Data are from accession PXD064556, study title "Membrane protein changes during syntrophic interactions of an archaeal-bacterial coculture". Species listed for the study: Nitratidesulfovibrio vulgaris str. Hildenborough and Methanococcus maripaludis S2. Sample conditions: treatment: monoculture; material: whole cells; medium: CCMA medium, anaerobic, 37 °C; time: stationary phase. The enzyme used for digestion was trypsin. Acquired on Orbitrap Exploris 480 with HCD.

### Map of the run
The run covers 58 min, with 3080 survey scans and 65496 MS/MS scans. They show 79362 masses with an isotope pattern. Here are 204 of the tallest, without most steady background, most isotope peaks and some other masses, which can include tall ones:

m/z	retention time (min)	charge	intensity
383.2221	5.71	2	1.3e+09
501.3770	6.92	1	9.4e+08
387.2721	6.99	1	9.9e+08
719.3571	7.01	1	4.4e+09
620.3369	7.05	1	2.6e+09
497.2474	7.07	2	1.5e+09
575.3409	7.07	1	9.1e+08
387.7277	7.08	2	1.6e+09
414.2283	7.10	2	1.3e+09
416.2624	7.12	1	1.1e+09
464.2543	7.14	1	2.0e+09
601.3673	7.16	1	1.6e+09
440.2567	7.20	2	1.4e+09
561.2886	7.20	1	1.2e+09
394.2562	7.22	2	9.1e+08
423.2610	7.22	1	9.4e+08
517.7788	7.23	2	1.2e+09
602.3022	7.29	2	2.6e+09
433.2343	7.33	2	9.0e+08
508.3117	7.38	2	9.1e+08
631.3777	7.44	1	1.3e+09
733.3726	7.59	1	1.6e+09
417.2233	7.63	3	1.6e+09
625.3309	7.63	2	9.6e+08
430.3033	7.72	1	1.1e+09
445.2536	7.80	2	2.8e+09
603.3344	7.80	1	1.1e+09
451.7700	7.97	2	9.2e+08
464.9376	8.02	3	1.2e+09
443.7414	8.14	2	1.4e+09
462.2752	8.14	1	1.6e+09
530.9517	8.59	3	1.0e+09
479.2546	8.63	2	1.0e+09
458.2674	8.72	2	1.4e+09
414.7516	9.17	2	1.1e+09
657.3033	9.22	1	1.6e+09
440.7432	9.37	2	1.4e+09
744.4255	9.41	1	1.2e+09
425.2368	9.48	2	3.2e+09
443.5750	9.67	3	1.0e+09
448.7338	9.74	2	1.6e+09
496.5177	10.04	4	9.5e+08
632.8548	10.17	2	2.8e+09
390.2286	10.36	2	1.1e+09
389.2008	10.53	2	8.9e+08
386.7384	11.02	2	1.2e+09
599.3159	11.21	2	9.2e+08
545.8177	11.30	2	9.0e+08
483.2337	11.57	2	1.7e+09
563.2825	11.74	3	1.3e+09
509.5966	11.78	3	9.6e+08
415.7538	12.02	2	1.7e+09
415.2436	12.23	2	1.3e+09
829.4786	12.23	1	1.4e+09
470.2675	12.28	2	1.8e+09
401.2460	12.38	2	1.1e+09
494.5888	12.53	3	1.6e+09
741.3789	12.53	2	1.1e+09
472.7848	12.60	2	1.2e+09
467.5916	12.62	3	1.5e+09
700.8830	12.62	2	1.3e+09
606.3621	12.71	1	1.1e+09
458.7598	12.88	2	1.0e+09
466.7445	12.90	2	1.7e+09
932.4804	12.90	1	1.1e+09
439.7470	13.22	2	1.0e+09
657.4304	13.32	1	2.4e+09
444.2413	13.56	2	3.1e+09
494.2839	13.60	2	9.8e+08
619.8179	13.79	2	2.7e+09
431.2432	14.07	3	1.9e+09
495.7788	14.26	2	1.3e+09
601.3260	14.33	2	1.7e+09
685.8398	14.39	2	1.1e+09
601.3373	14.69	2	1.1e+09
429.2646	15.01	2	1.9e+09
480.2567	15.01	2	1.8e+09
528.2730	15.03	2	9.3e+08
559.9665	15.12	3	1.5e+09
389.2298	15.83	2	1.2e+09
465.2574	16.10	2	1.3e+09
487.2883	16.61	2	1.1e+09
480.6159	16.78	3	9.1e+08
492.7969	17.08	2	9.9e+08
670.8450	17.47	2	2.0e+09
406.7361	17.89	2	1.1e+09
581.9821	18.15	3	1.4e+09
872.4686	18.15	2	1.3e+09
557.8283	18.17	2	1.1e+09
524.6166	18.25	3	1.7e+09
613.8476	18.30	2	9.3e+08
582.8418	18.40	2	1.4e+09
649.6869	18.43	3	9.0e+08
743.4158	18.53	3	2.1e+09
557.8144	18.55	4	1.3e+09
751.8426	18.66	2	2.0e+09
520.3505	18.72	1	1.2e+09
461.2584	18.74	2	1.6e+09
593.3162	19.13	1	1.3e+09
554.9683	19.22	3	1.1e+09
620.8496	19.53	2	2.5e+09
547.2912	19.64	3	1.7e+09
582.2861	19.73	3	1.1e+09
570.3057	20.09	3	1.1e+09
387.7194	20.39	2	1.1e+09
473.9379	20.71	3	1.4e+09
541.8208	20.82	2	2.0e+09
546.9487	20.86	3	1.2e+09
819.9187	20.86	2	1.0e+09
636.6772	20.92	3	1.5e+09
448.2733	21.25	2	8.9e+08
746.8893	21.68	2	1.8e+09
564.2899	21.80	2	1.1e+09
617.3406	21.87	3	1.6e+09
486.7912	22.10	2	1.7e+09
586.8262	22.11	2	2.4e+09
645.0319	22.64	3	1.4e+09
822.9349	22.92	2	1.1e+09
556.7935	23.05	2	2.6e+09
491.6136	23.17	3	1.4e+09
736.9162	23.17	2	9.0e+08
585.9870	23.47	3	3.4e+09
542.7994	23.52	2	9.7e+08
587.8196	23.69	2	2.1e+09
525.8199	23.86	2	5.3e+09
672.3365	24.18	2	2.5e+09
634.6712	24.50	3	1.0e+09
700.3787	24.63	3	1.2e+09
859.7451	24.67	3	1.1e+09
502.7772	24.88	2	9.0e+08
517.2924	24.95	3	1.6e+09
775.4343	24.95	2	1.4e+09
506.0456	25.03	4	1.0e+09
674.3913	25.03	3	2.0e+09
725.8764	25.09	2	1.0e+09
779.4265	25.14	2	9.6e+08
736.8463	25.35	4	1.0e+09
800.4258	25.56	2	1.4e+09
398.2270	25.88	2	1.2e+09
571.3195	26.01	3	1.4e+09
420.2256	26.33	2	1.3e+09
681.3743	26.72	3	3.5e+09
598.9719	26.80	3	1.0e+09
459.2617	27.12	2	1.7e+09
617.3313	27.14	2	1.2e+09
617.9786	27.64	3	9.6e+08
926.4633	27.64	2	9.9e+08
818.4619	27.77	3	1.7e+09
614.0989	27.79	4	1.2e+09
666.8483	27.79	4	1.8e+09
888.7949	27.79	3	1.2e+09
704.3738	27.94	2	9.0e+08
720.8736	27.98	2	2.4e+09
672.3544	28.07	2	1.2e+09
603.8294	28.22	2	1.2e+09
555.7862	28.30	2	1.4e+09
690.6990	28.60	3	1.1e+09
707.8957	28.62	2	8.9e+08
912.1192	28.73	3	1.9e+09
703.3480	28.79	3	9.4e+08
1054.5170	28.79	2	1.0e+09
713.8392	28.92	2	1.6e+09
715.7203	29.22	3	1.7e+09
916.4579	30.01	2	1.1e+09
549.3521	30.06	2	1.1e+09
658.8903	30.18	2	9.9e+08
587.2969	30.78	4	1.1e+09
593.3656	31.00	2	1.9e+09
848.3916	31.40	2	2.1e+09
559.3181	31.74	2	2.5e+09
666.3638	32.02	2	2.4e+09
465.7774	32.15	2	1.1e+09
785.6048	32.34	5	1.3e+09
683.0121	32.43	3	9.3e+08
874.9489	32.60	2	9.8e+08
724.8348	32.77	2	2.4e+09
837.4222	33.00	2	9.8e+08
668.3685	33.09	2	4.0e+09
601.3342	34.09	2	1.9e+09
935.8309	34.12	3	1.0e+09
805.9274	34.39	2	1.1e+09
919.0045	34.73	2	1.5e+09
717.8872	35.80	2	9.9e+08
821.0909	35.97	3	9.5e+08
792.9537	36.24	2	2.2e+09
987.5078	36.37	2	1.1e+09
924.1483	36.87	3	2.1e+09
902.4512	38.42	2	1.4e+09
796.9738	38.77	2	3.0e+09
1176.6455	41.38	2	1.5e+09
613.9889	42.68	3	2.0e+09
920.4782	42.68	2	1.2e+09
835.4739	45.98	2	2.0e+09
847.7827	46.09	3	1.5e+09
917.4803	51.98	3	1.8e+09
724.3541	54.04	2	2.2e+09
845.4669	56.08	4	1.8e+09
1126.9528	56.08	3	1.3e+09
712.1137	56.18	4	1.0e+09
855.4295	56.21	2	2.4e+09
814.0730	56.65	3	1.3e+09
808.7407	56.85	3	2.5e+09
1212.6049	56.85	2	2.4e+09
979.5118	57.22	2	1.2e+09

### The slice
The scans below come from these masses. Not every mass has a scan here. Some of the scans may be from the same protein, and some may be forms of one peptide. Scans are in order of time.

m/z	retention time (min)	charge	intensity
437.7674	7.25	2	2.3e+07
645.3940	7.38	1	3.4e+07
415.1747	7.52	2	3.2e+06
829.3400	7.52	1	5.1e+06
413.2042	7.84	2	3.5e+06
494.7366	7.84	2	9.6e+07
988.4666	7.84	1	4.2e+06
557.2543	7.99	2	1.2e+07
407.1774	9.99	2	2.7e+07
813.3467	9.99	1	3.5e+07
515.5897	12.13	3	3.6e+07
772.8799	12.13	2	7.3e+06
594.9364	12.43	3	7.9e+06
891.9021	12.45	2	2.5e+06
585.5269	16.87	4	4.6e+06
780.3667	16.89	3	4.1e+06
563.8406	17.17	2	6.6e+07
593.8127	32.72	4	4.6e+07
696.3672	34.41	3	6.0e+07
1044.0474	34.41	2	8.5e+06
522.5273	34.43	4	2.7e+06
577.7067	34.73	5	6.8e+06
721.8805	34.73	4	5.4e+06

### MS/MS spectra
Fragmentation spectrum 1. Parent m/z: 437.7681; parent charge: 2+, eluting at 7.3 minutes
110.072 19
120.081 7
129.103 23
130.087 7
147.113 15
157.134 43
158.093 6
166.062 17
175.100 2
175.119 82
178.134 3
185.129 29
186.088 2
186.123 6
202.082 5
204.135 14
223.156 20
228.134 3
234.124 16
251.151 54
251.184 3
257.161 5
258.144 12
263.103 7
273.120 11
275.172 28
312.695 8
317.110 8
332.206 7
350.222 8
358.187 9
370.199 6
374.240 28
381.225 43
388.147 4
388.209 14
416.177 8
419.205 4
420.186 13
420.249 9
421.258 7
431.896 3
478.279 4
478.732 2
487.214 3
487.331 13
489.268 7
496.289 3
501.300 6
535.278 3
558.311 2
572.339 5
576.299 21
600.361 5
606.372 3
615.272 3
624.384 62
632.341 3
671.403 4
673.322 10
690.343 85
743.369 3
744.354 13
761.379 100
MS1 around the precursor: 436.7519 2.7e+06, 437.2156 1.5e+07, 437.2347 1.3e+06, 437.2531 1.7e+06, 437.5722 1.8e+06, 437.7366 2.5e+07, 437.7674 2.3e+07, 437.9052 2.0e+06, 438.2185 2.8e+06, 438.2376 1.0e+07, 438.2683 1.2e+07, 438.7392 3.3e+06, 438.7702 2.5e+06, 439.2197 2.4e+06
Peptide: LHHLVAGK, probability 0.99
Protein: DNA-directed RNA polymerase subunit beta (rpoB1, Q6LXI9)
Peak identities:
110.072	imm H
129.103	y1-H2O
130.087	y1-NH3
147.113	y1
186.123	y2-H2O
204.135	y2
223.156	a2
228.134	internal VAG
251.151	b2
257.161	y3-H2O
258.144	y3-NH3
275.172	y3
312.695	y6²⁺
350.222	internal HLV
370.199	b3-H2O
374.240	y4
381.225	y7²⁺
388.209	b3
421.258	internal HLVA
501.300	b4
600.361	b5
624.384	y6
671.403	b6
Looks chimeric with: IANSDVQK [z=2] - b2 185.129, y4 489.268, y5 576.299, y6 690.343, y7 761.379

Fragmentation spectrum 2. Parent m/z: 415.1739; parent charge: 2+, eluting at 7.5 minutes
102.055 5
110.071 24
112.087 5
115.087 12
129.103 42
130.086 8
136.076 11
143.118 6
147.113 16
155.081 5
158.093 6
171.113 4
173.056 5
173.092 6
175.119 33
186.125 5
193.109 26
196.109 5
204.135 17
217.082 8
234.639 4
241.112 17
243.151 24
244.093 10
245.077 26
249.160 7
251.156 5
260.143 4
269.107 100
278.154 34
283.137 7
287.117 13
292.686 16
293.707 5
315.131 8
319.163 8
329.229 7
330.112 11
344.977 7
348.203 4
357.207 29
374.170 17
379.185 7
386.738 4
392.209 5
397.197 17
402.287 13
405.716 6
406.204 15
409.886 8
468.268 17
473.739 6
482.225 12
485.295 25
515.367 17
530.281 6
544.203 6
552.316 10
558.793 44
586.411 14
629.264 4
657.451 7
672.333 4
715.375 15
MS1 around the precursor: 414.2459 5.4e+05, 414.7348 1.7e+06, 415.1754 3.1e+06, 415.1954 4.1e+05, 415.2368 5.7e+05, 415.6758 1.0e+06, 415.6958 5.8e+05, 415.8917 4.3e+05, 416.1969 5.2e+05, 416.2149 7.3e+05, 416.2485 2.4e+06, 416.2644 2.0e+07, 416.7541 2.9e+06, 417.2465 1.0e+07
Peptide: EAM[Oxidation]YDGK, probability 0.90
Protein: DNA-directed RNA polymerase subunit beta (rpoB1, Q6LXI9)
Peak identities:
102.055	a1
129.103	y1-H2O
130.086	y1-NH3
136.076	imm Y
147.113	y1
173.092	a2
186.125	y2-H2O
204.135	y2
283.137	y5-CH4SO²⁺
315.131	y5²⁺
319.163	y3
330.112	b3-H2O
482.225	y4
629.264	y5

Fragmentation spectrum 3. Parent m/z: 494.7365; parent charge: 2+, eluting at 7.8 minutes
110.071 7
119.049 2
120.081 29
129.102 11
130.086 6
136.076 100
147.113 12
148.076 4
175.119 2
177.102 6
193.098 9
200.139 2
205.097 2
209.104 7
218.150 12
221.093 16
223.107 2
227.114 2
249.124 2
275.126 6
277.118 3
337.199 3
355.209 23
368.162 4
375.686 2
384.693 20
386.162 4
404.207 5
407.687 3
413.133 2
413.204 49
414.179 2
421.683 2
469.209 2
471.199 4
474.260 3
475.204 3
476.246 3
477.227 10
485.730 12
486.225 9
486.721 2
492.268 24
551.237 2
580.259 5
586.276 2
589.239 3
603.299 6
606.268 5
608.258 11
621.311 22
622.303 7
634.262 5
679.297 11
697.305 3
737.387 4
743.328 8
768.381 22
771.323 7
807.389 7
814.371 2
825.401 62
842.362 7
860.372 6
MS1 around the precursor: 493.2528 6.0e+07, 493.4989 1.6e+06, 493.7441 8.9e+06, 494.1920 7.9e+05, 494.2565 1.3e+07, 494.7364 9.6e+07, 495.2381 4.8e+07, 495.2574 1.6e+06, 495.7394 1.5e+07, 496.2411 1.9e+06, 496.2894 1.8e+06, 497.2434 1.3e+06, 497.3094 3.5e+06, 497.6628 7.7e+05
Peptide: YGFEHHAK, probability 0.99
Protein: DNA-directed RNA polymerase subunit beta (rpoB1, Q6LXI9)
Peak identities:
110.071	imm H
120.081	imm F
129.102	y1-H2O
130.086	y1-NH3
136.076	imm Y
147.113	y1
177.102	internal GF-CO
193.098	a2
200.139	y2-H2O
205.097	internal GF
209.104	internal HA
218.150	y2
221.093	b2
249.124	internal FE-CO
275.126	internal HH
277.118	internal FE
337.199	y3-H2O
355.209	y3
368.162	b3
375.686	y6-H2O²⁺
384.693	y6²⁺
386.162	b6²⁺
413.204	y7²⁺
414.179	internal FEH
421.683	b7²⁺
471.199	internal GFEH
474.260	y4-H2O
475.204	internal EHHA
485.730	parent-H2O²⁺
486.225	parent-NH3²⁺
492.268	y4
551.237	internal FEHH
603.299	y5-H2O
606.268	a5
621.311	y5
634.262	b5
743.328	a6
768.381	y6
771.323	b6
807.389	y7-H2O
825.401	y7
842.362	b7

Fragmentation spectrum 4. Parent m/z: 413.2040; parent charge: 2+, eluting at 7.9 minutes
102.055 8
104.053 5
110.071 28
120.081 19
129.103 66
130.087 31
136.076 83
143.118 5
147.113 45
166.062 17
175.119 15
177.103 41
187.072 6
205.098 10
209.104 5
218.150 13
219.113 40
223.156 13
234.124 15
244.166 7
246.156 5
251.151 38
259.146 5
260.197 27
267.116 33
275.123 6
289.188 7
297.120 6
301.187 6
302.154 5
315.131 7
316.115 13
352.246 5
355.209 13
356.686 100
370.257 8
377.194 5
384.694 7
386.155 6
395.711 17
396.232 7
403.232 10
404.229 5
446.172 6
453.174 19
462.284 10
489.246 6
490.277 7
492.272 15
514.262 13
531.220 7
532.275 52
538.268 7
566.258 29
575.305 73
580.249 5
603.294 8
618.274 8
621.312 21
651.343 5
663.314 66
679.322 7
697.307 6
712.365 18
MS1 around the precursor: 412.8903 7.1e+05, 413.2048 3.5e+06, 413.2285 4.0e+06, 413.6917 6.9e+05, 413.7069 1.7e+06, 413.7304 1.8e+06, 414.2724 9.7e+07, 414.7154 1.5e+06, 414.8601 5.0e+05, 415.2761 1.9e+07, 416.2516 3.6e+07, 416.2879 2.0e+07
Relative to scan 3, this peptide measures about 163.06 Da lighter. The two peak together, so the shorter may have broken off the longer in the ion source. Shared peaks include that scan's y1, y2, y3, y4, y5 and y6²⁺. Moved by the same mass: that scan's b3 to 205.098 (b2 here).
Peptide: GFEHHAK, probability 0.99
Protein: DNA-directed RNA polymerase subunit beta (rpoB1, Q6LXI9)
Peak identities:
102.055	imm E
110.071	imm H
120.081	imm F
129.103	y1-H2O
130.087	y1-NH3
147.113	y1
177.103	a2
205.098	b2
218.150	y2
302.154	y5-H2O²⁺
355.209	y3
384.694	y6²⁺
492.272	y4
621.312	y5

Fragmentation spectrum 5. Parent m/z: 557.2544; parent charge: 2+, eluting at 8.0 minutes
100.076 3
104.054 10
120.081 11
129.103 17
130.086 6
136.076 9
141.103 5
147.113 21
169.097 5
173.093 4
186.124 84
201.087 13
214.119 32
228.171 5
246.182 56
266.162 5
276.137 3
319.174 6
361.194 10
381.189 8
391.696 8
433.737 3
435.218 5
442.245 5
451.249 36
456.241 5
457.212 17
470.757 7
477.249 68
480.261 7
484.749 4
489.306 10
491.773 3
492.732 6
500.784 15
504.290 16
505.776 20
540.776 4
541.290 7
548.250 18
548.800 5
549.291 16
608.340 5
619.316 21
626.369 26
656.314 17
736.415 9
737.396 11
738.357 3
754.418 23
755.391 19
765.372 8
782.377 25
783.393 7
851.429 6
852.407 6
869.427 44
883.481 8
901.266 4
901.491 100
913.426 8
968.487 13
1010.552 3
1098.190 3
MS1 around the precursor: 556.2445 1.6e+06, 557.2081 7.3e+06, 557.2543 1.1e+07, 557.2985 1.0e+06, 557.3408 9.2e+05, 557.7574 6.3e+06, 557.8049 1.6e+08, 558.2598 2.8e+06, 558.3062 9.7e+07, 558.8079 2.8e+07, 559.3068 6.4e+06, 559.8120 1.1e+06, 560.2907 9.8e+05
Peptide: EAMYDGKSGR, probability 0.99
Protein: DNA-directed RNA polymerase subunit beta (rpoB1, Q6LXI9)
Peak identities:
104.054	imm M
136.076	imm Y
173.093	a2
201.087	b2
319.174	y3
391.696	y7²⁺
457.212	y8²⁺
492.732	y9²⁺
504.290	y5
548.250	parent-H2O²⁺
619.316	y6
782.377	y7
913.426	y8
Looks chimeric with: NVFQHKDVK [z=2] - y1 147.113, b2 214.119, y2 246.182, y4 489.306, y6 754.418, b7 869.427, y7 901.491

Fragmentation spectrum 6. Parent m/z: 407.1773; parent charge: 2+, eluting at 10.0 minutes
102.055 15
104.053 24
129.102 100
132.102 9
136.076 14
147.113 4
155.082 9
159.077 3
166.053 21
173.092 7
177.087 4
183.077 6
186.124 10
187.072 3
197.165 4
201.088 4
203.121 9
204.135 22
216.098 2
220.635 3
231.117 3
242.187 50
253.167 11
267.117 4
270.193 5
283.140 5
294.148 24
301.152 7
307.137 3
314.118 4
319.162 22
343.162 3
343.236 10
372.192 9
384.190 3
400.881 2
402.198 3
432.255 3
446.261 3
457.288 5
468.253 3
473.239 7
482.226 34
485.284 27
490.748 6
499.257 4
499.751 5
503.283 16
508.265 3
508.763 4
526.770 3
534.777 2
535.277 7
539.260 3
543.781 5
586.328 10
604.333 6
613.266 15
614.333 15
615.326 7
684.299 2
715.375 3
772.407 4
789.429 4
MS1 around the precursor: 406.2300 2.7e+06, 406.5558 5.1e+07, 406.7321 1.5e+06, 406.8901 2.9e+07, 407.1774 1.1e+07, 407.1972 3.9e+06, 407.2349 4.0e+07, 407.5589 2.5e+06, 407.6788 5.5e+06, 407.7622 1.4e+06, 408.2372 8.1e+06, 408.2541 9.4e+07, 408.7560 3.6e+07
Relative to scan 2, this peptide measures about 15.99 Da lighter. Recurring here: scan 2's y1, y2, y3 and y4. Moved by the same mass, divided by the ion's charge: scan 2's y5 to 613.266, y5²⁺ to 307.137.
Peptide: EAMYDGK, probability 0.99
Protein: DNA-directed RNA polymerase subunit beta (rpoB1, Q6LXI9)
Peak identities:
102.055	a1
104.053	imm M
129.102	y1-H2O
136.076	imm Y
147.113	y1
173.092	a2
183.077	b2-H2O
186.124	y2-H2O
201.088	b2
204.135	y2
301.152	y3-H2O
307.137	y5²⁺
314.118	b3-H2O
319.162	y3
482.226	y4
613.266	y5
684.299	y6
Looks chimeric with: IRTNETGKDAI [z=3] - y1 132.102, b2 270.193, y4 446.261, b4 485.284, y5 503.283, y6 604.333, b6 715.375

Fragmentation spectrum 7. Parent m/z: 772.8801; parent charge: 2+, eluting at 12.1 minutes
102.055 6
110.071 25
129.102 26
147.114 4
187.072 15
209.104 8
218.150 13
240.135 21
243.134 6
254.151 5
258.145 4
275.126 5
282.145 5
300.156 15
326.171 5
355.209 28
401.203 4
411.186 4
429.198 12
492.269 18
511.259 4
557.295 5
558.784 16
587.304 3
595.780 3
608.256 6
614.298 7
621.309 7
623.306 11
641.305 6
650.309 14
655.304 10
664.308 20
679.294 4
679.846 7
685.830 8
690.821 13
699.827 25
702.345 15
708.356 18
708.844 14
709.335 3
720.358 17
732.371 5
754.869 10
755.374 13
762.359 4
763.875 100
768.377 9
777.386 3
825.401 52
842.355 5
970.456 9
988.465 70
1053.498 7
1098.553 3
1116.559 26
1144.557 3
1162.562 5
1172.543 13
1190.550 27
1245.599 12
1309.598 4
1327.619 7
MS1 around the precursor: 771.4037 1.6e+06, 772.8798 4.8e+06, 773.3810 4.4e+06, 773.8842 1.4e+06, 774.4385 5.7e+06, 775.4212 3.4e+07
Compared with scan 3, the neutral mass is about 556.29 Da heavier. Recurring here: that scan's y1, y2, y3, y4, y5, y6 and y7. Shifted by that mass, divided by the ion's charge: that scan's b2 to 777.386 (b7 here), b5 to 1190.550 (b10 here), b6 to 1327.619 (b11 here), b6²⁺ to 664.308 (b11²⁺ here), b7²⁺ to 699.827 (b12²⁺ here).
Peptide: EGLEKYGFEHHAK, probability 0.99
Protein: DNA-directed RNA polymerase subunit beta (rpoB1, Q6LXI9)
Peak identities:
102.055	a1
110.071	imm H
129.102	y1-H2O
147.114	y1
187.072	b2
209.104	internal HA
218.150	y2
240.135	internal EK-H2O
243.134	internal LE
258.145	internal EK
275.126	internal HH
282.145	b3-H2O
300.156	b3
355.209	y3
401.203	a4
411.186	b4-H2O
429.198	b4
492.269	y4
557.295	b5
558.784	y9²⁺
595.780	b10²⁺
614.298	y10-H2O²⁺
621.309	y5
623.306	y10²⁺
655.304	b11-H2O²⁺
664.308	b11²⁺
679.846	y11²⁺
690.821	b12-H2O²⁺
699.827	b12²⁺
702.345	b6-H2O
708.356	y12²⁺
720.358	b6
763.875	parent-H2O²⁺
768.377	y6
777.386	b7
825.401	y7
970.456	y8-H2O
988.465	y8
1053.498	b9
1098.553	y9-H2O
1116.559	y9
1162.562	a10
1172.543	b10-H2O
1190.550	b10
1245.599	y10
1309.598	b11-H2O
1327.619	b11

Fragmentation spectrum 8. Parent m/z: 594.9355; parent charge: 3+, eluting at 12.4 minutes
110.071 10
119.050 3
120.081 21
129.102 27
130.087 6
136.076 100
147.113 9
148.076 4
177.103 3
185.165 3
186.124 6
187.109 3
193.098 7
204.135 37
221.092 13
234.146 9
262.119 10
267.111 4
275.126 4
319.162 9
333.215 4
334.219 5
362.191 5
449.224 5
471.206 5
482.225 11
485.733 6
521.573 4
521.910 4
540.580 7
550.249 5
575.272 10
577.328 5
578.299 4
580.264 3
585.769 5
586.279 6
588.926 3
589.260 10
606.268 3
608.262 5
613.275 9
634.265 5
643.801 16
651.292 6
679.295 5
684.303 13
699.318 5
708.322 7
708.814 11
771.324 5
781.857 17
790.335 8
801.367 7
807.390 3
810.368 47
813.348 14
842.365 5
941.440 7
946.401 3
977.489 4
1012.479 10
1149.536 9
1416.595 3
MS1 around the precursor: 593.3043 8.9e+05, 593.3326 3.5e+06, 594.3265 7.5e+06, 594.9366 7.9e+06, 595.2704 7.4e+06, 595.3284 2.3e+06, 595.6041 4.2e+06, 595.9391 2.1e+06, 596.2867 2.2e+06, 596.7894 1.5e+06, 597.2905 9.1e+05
Against scan 3, this peptide measures about 794.33 Da heavier. Recurring here: that scan's b2, b5, b6, b7 and y1. Shifted by that mass, divided by the ion's charge: that scan's y2 to 1012.479 (y9 here), y3 to 1149.536 (y10 here), y6²⁺ to 781.857 (y13²⁺ here), y7²⁺ to 810.368 (y14²⁺ here).
Peptide: YGFEHHAKEAMYDGK, probability 0.99
Protein: DNA-directed RNA polymerase subunit beta (rpoB1, Q6LXI9)
Peak identities:
110.071	imm H
120.081	imm F
129.102	y1-H2O
130.087	y1-NH3
136.076	imm Y
147.113	y1
186.124	y2-H2O
187.109	y2-NH3
193.098	a2
204.135	y2
221.092	b2
267.111	internal EH
275.126	internal HH
319.162	y3
482.225	y4
485.733	b8²⁺
521.573	y13³⁺
521.910	y13³⁺ 13C
540.580	y14³⁺
550.249	b9²⁺
575.272	y10²⁺
585.769	b10²⁺
588.926	parent-H2O³⁺
589.260	parent-NH3³⁺
606.268	a5
634.265	b5
643.801	y11²⁺
651.292	b11²⁺
684.303	y6
699.318	y12-H2O²⁺
708.322	y12²⁺
771.324	b6
781.857	y13²⁺
790.335	b13²⁺
801.367	y14-H2O²⁺
810.368	y14²⁺
813.348	y7
842.365	b7
941.440	y8
1012.479	y9
1149.536	y10

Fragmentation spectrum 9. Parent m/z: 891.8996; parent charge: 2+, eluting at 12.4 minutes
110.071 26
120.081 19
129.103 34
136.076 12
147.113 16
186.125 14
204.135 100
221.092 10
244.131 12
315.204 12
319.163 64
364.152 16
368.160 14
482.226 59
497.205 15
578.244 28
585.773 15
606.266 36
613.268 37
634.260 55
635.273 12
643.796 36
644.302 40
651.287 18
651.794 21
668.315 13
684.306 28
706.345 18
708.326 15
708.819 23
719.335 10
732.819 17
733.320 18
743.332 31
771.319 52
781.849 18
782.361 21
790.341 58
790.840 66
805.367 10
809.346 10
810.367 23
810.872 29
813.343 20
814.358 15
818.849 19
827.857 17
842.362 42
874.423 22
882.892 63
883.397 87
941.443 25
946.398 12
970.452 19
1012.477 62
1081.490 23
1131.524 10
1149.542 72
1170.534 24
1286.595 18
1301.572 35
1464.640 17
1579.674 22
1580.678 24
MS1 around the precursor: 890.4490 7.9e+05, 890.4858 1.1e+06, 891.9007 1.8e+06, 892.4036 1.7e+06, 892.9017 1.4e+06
Same neutral mass as scan 8, at another charge and at about the same time. Shared peaks include that scan's y7, y8, y9, y10, y11²⁺, y12²⁺, y13²⁺ and y14²⁺.
Peptide: YGFEHHAKEAMYDGK, probability 0.99
Protein: DNA-directed RNA polymerase subunit beta (rpoB1, Q6LXI9)
Peak identities:
110.071	imm H
120.081	imm F
129.103	y1-H2O
136.076	imm Y
147.113	y1
186.125	y2-H2O
204.135	y2
221.092	b2
319.163	y3
368.160	b3
482.226	y4
497.205	b4
585.773	b10²⁺
606.266	a5
613.268	y5
634.260	b5
643.796	y11²⁺
644.302	y11²⁺ 13C
651.287	b11²⁺
651.794	b11²⁺ 13C
684.306	y6
708.326	y12²⁺
732.819	b12²⁺
733.320	b12²⁺ 13C
743.332	a6
771.319	b6
781.849	y13²⁺
790.341	b13²⁺
790.840	b13²⁺ 13C
810.367	y14²⁺
810.872	y14²⁺ 13C
813.343	y7
818.849	b14²⁺
842.362	b7
882.892	parent-H2O²⁺
883.397	parent-NH3²⁺
941.443	y8
970.452	b8
1012.477	y9
1081.490	b9-H2O
1131.524	y10-H2O
1149.542	y10
1170.534	b10
1286.595	y11
1301.572	b11
1464.640	b12
1579.674	b13
1580.678	b13 13C

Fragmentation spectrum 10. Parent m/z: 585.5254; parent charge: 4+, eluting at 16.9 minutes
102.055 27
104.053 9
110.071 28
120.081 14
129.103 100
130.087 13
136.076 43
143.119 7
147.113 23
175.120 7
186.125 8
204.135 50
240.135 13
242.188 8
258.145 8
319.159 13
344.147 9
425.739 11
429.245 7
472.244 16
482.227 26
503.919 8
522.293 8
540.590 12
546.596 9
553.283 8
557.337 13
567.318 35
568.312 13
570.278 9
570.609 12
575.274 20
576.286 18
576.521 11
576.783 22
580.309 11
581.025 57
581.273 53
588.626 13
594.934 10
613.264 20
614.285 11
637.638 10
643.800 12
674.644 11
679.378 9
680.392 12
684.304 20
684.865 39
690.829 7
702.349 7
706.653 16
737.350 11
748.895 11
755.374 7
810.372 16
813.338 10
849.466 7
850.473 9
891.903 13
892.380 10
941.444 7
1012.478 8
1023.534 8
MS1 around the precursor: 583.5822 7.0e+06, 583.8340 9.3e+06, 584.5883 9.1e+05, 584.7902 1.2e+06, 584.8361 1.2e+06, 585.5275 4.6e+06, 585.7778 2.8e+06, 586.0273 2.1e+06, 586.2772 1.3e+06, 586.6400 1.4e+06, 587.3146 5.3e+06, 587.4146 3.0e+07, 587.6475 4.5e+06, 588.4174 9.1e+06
Against scan 8, the neutral mass is about 556.29 Da heavier. Recurring here: scan 8's y6, y7, y8, y9, y10²⁺, y11²⁺, y14²⁺ and y14³⁺.
Peptide: EGLEKYGFEHHAKEAMYDGK, probability 0.99
Protein: DNA-directed RNA polymerase subunit beta (rpoB1, Q6LXI9)
Peak identities:
102.055	a1
104.053	imm M
110.071	imm H
120.081	imm F
129.103	y1-H2O
130.087	y1-NH3
136.076	imm Y
147.113	y1
186.125	y2-H2O
204.135	y2
240.135	internal EK-H2O
258.145	internal EK
319.159	y3
482.227	y4
540.590	y14³⁺
575.274	y10²⁺
576.286	b15³⁺
581.025	parent-H2O⁴⁺
581.273	parent-NH3⁴⁺
594.934	y15³⁺
613.264	y5
637.638	y16³⁺
643.800	y11²⁺
684.304	y6
690.829	b12-H2O²⁺
702.349	b6-H2O
737.350	y19³⁺
755.374	b13-NH3²⁺
810.372	y14²⁺
813.338	y7
891.903	y15²⁺
941.444	y8
1012.478	y9

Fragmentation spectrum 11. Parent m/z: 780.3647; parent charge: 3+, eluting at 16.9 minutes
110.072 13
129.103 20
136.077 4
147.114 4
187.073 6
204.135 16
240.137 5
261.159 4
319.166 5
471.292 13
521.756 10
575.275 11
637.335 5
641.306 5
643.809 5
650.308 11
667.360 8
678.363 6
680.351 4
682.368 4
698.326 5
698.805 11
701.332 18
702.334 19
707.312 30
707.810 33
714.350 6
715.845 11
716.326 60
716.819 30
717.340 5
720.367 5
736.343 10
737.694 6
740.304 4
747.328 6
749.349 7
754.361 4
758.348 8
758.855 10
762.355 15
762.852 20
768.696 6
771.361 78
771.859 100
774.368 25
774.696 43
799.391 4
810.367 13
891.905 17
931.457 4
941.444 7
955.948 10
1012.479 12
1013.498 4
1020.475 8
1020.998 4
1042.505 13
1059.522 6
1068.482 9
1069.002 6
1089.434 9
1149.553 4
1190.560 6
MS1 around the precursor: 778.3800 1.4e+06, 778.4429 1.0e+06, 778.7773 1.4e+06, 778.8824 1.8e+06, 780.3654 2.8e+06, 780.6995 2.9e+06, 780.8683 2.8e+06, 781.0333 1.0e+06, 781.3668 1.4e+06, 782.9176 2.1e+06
The same neutral mass as scan 10, in a different charge state and at about the same time. The peaks in common include scan 10's y2, y3, y8, y9, y10²⁺, y11²⁺, y14²⁺ and y15²⁺.
Peptide: EGLEKYGFEHHAKEAMYDGK, probability 0.99
Protein: DNA-directed RNA polymerase subunit beta (rpoB1, Q6LXI9)
Peak identities:
110.072	imm H
129.103	y1-H2O
136.077	imm Y
147.114	y1
187.073	b2
204.135	y2
319.166	y3
575.275	y10²⁺
643.809	y11²⁺
702.334	b6-H2O
720.367	b6
774.368	parent-H2O³⁺
774.696	parent-NH3³⁺
810.367	y14²⁺
891.905	y15²⁺
941.444	y8
955.948	y16²⁺
1012.479	y9
1020.475	y17²⁺
1068.482	b18²⁺
1149.553	y10
1190.560	b10

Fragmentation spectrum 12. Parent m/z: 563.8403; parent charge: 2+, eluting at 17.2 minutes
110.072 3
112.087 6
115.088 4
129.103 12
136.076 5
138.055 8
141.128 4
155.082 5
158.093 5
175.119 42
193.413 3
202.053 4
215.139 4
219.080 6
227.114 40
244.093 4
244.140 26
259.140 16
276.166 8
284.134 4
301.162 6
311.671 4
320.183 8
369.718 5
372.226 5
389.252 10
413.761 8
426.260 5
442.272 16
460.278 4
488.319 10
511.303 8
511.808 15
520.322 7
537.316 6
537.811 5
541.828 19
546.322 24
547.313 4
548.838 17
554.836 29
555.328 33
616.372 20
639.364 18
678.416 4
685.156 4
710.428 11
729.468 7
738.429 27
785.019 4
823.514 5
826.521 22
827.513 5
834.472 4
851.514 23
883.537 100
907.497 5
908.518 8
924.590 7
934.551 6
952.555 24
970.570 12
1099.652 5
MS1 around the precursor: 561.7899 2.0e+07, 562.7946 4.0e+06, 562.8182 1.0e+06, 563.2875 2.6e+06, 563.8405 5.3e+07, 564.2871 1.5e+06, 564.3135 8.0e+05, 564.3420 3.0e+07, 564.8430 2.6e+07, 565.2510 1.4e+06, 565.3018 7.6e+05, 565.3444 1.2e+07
Peptide: SRGPIQVLTR, probability 0.99
Protein: DNA-directed RNA polymerase subunit beta (rpoB1, Q6LXI9)
Peak identities:
112.087	imm R-NH3
155.082	internal GP
158.093	y1-NH3
175.119	y1
215.139	internal LT
227.114	b2-NH3
244.140	b2
259.140	y2-NH3
276.166	y2
284.134	b3-NH3
301.162	b3
311.671	b6-NH3²⁺
320.183	b6²⁺
369.718	b7²⁺
372.226	y3-NH3
389.252	y3
413.761	y7²⁺
426.260	b8²⁺
442.272	y8²⁺
488.319	y4
511.303	b5
511.808	y9-NH3²⁺
520.322	y9²⁺
554.836	parent-H2O²⁺
555.328	parent-NH3²⁺
616.372	y5
639.364	b6
710.428	a7
729.468	y6
738.429	b7
823.514	a8
826.521	y7
851.514	b8
883.537	y8
934.551	b9-H2O
952.555	b9

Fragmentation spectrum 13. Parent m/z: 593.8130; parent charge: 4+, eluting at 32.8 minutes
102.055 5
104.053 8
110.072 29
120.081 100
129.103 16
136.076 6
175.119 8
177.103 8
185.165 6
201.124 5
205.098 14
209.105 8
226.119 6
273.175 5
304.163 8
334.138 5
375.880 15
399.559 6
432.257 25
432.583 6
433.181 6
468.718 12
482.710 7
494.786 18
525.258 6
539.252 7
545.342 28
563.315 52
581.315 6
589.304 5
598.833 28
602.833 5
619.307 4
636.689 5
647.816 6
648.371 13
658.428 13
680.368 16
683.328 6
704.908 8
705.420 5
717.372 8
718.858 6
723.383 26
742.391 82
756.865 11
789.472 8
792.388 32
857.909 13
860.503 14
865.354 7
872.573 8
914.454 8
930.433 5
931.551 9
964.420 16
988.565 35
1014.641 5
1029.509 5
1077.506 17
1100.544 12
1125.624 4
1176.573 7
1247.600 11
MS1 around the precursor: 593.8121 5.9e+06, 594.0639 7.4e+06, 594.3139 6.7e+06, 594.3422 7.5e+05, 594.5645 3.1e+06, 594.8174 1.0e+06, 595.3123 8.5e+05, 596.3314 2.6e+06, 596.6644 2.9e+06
Peptide: FGEMERDVLVAHGAAMLLKER, probability 0.99
Protein: DNA-directed RNA polymerase subunit beta (rpoB1, Q6LXI9)
Peak identities:
102.055	imm E
104.053	imm M
110.072	imm H
120.081	imm F
175.119	y1
177.103	a2
205.098	b2
209.105	internal AH
273.175	y4²⁺
304.163	y2
334.138	b3
375.880	y10³⁺
399.559	y11³⁺
432.257	y3
432.583	y12³⁺
433.181	b7²⁺
482.710	b8²⁺
494.786	y9²⁺
539.252	b9²⁺
545.342	y4
563.315	y10²⁺
589.304	parent-H2O⁴⁺
598.833	y11²⁺
636.689	y17³⁺
648.371	y12²⁺
658.428	y5
680.368	y18³⁺
704.908	y13²⁺
723.383	y19³⁺
742.391	y20³⁺
756.865	b14²⁺
789.472	y6
792.388	b15²⁺
857.909	b16²⁺
860.503	y7
865.354	b7
914.454	b17²⁺
931.551	y8
964.420	b8
988.565	y9
1077.506	b9
1125.624	y10
1176.573	b10
1247.600	b11

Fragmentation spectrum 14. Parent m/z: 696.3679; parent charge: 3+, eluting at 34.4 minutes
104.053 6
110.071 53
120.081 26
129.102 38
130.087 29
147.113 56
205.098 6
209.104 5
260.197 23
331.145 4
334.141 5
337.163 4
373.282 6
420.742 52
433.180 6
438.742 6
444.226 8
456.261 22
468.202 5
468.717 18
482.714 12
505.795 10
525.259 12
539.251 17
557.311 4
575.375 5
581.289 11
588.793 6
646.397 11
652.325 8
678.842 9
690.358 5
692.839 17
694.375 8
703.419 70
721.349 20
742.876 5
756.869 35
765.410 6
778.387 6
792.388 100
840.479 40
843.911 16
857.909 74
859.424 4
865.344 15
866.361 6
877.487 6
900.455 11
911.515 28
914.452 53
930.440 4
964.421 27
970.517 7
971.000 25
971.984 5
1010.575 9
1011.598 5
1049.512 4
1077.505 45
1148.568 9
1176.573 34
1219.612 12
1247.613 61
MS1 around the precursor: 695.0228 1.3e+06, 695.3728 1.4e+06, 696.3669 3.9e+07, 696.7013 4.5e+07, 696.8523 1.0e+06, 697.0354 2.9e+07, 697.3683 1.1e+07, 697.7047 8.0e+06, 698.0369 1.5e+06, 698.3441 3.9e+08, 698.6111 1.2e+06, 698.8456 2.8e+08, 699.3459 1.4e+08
Relative to scan 13, the neutral mass is about 285.14 Da lighter. Shared peaks include scan 13's b9, b9²⁺, b10, b11, b14²⁺, b15²⁺, b16²⁺ and b17²⁺. Moved by the same mass: scan 13's y3 to 147.113 (y1 here), y4 to 260.197 (y2 here), y5 to 373.282 (y3 here), y8 to 646.397 (y6 here), y9 to 703.419 (y7 here).
Peptide: FGEMERDVLVAHGAAMLLK, probability 0.99
Protein: DNA-directed RNA polymerase subunit beta (rpoB1, Q6LXI9)
Peak identities:
104.053	imm M
110.071	imm H
120.081	imm F
129.102	y1-H2O
130.087	y1-NH3
147.113	y1
205.098	b2
209.104	internal AH
260.197	y2
331.145	internal GAAM
334.141	b3
337.163	internal AHGA
373.282	y3
420.742	y8²⁺
433.180	b7²⁺
456.261	y9²⁺
482.714	b8²⁺
505.795	y10²⁺
539.251	b9²⁺
588.793	b10²⁺
646.397	y6
690.358	parent-H2O³⁺
692.839	b12²⁺
703.419	y7
721.349	b13²⁺
756.869	b14²⁺
792.388	b15²⁺
840.479	y8
857.909	b16²⁺
865.344	b7
911.515	y9
914.452	b17²⁺
964.421	b8
970.517	y18²⁺
971.000	b18²⁺
1010.575	y10
1049.512	a9
1077.505	b9
1176.573	b10
1219.612	a11
1247.613	b11

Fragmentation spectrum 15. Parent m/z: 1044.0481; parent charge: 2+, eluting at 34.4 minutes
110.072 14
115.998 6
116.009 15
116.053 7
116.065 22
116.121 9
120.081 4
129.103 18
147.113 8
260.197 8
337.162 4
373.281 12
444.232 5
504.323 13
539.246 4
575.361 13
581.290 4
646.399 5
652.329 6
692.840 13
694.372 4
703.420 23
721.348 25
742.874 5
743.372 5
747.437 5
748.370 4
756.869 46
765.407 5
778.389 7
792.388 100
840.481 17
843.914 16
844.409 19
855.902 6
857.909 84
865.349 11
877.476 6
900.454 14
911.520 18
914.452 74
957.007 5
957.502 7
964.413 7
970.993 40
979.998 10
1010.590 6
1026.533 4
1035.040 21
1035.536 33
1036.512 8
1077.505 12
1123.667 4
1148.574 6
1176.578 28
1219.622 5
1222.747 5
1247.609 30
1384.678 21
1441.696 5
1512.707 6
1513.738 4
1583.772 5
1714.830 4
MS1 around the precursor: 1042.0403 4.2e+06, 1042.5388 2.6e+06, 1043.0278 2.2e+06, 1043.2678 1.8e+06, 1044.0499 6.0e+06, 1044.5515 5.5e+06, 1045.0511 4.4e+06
The same neutral mass as scan 14, in a different charge state and at about the same time. Recurring here: scan 14's y1, y2, y3, y6, y7, y8, y9 and y10.
Peptide: FGEMERDVLVAHGAAMLLK, probability 0.99
Protein: DNA-directed RNA polymerase subunit beta (rpoB1, Q6LXI9)
Peak identities:
110.072	imm H
120.081	imm F
129.103	y1-H2O
147.113	y1
260.197	y2
337.162	internal AHGA
373.281	y3
504.323	y4
575.361	y5
646.399	y6
692.840	b12²⁺
703.420	y7
721.348	b13²⁺
747.437	y14²⁺
756.869	b14²⁺
792.388	b15²⁺
840.481	y8
857.909	b16²⁺
865.349	b7
877.476	y16²⁺
911.520	y9
914.452	b17²⁺
964.413	b8
970.993	b18²⁺
1010.590	y10
1035.040	parent-H2O²⁺
1035.536	parent-NH3²⁺
1077.505	b9
1123.667	y11
1148.574	a10
1176.578	b10
1219.622	a11
1222.747	y12
1247.609	b11
1384.678	b12
1441.696	b13
1583.772	b15
1714.830	b16

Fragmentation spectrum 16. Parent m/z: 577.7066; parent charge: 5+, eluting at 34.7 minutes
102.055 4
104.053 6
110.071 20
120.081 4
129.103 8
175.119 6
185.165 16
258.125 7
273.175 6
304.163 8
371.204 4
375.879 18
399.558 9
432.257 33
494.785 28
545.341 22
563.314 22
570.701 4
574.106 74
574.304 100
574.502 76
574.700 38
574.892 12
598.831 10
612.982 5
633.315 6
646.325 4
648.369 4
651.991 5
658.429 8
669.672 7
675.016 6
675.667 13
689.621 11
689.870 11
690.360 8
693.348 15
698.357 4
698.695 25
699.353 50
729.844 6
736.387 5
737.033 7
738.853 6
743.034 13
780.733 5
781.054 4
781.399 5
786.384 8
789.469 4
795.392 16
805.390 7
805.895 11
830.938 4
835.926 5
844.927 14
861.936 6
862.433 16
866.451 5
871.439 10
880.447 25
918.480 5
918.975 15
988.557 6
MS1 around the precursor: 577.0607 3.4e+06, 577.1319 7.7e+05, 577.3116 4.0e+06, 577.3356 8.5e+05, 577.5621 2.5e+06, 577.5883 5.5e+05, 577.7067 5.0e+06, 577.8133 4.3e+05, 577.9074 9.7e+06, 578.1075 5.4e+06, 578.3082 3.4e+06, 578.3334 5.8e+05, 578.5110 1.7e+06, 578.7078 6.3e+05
Compared with scan 13, this peptide measures about 512.27 Da heavier. The peaks in common include scan 13's y6, y9, y9²⁺, y10²⁺, y10³⁺, y11²⁺, y11³⁺ and y12²⁺. Shifted by that mass, divided by the ion's charge: that scan's b8²⁺ to 738.853 (b13²⁺ here), b9²⁺ to 795.392 (b14²⁺ here).
Peptide: EGGLRFGEMERDVLVAHGAAMLLKER, probability 0.99
Protein: DNA-directed RNA polymerase subunit beta (rpoB1, Q6LXI9)
Peak identities:
102.055	a1
104.053	imm M
110.071	imm H
120.081	imm F
175.119	y1
273.175	y4²⁺
304.163	y2
371.204	internal RDV
375.879	y10³⁺
399.558	y11³⁺
432.257	y3
494.785	y9²⁺
545.341	y4
563.314	y10²⁺
574.106	parent-H2O⁵⁺
574.304	parent-NH3⁵⁺
574.502	parent-NH3⁵⁺ 13C
574.700	parent-NH3⁵⁺ 13C2
598.831	y11²⁺
648.369	y12²⁺
651.991	b18³⁺
658.429	y5
675.667	b19³⁺
699.353	b20³⁺
729.844	b13-H2O²⁺
738.853	b13²⁺
743.034	b21³⁺
780.733	b22³⁺
786.384	b14-H2O²⁺
789.469	y6
795.392	b14²⁺
835.926	b15-H2O²⁺
844.927	b15²⁺
871.439	b16-H2O²⁺
880.447	b16²⁺
988.557	y9

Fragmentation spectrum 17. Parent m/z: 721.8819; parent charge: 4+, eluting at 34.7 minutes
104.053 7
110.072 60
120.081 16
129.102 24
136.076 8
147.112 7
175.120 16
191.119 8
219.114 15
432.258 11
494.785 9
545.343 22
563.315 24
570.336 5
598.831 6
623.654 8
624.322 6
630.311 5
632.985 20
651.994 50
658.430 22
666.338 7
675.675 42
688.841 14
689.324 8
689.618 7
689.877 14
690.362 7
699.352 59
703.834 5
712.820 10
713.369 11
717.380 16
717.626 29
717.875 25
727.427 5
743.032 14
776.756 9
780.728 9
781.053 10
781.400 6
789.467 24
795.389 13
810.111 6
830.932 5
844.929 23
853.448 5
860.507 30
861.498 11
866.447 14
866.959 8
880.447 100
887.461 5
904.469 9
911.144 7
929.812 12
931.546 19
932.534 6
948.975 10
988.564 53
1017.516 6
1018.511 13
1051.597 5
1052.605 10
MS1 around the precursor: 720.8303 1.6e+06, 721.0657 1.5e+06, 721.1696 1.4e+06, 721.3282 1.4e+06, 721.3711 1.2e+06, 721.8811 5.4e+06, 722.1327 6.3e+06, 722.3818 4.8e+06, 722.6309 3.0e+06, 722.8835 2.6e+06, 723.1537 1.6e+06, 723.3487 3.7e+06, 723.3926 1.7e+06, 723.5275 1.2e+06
The same neutral mass as scan 16, at another charge and at about the same time. Recurring here: that scan's y3, y4, y5, y6, y9, y9²⁺, y10²⁺ and y11²⁺.
Peptide: EGGLRFGEMERDVLVAHGAAMLLKER, probability 0.99
Protein: DNA-directed RNA polymerase subunit beta (rpoB1, Q6LXI9)
Peak identities:
104.053	imm M
110.072	imm H
120.081	imm F
175.120	y1
432.258	y3
494.785	y9²⁺
545.343	y4
563.315	y10²⁺
598.831	y11²⁺
632.985	b17³⁺
651.994	b18³⁺
658.430	y5
675.675	b19³⁺
689.324	b12²⁺
689.618	y25⁴⁺
699.352	b20³⁺
717.626	parent-NH3⁴⁺
717.875	parent-NH3⁴⁺ 13C
743.032	b21³⁺
780.728	b22³⁺
789.467	y6
795.389	b14²⁺
844.929	b15²⁺
860.507	y7
880.447	b16²⁺
931.546	y8
948.975	b17²⁺
988.564	y9

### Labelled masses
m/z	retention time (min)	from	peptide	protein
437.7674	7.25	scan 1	LHHLVAGK	rpoB1
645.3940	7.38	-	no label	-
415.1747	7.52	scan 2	EAM[Oxidation]YDGK	rpoB1
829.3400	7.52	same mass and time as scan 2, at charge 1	EAM[Oxidation]YDGK	rpoB1
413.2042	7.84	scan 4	GFEHHAK	rpoB1
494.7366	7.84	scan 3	YGFEHHAK	rpoB1
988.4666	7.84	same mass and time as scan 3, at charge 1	YGFEHHAK	rpoB1
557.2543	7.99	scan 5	EAMYDGKSGR	rpoB1
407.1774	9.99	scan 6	EAMYDGK	rpoB1
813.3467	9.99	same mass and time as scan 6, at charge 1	EAMYDGK	rpoB1
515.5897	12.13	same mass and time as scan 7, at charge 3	EGLEKYGFEHHAK	rpoB1
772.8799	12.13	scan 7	EGLEKYGFEHHAK	rpoB1
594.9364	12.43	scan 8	YGFEHHAKEAMYDGK	rpoB1
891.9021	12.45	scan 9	YGFEHHAKEAMYDGK	rpoB1
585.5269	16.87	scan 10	EGLEKYGFEHHAKEAMYDGK	rpoB1
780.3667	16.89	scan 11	EGLEKYGFEHHAKEAMYDGK	rpoB1
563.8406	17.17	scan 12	SRGPIQVLTR	rpoB1
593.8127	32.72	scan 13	FGEMERDVLVAHGAAMLLKER	rpoB1
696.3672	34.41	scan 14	FGEMERDVLVAHGAAMLLK	rpoB1
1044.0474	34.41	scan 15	FGEMERDVLVAHGAAMLLK	rpoB1
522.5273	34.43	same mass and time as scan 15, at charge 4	FGEMERDVLVAHGAAMLLK	rpoB1
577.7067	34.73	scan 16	EGGLRFGEMERDVLVAHGAAMLLKER	rpoB1
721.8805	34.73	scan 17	EGGLRFGEMERDVLVAHGAAMLLKER	rpoB1

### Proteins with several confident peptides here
- Scans 1, 2, 3, 4, 5, 6, 7, 8, 9, 10, 11, 12, 13, 14, 15, 16 and 17: 12 peptides of DNA-directed RNA polymerase subunit beta (rpoB1, Q6LXI9). These scans cover residues 441-463, 479-486, 491-500 and 509-534 of its 611 residues.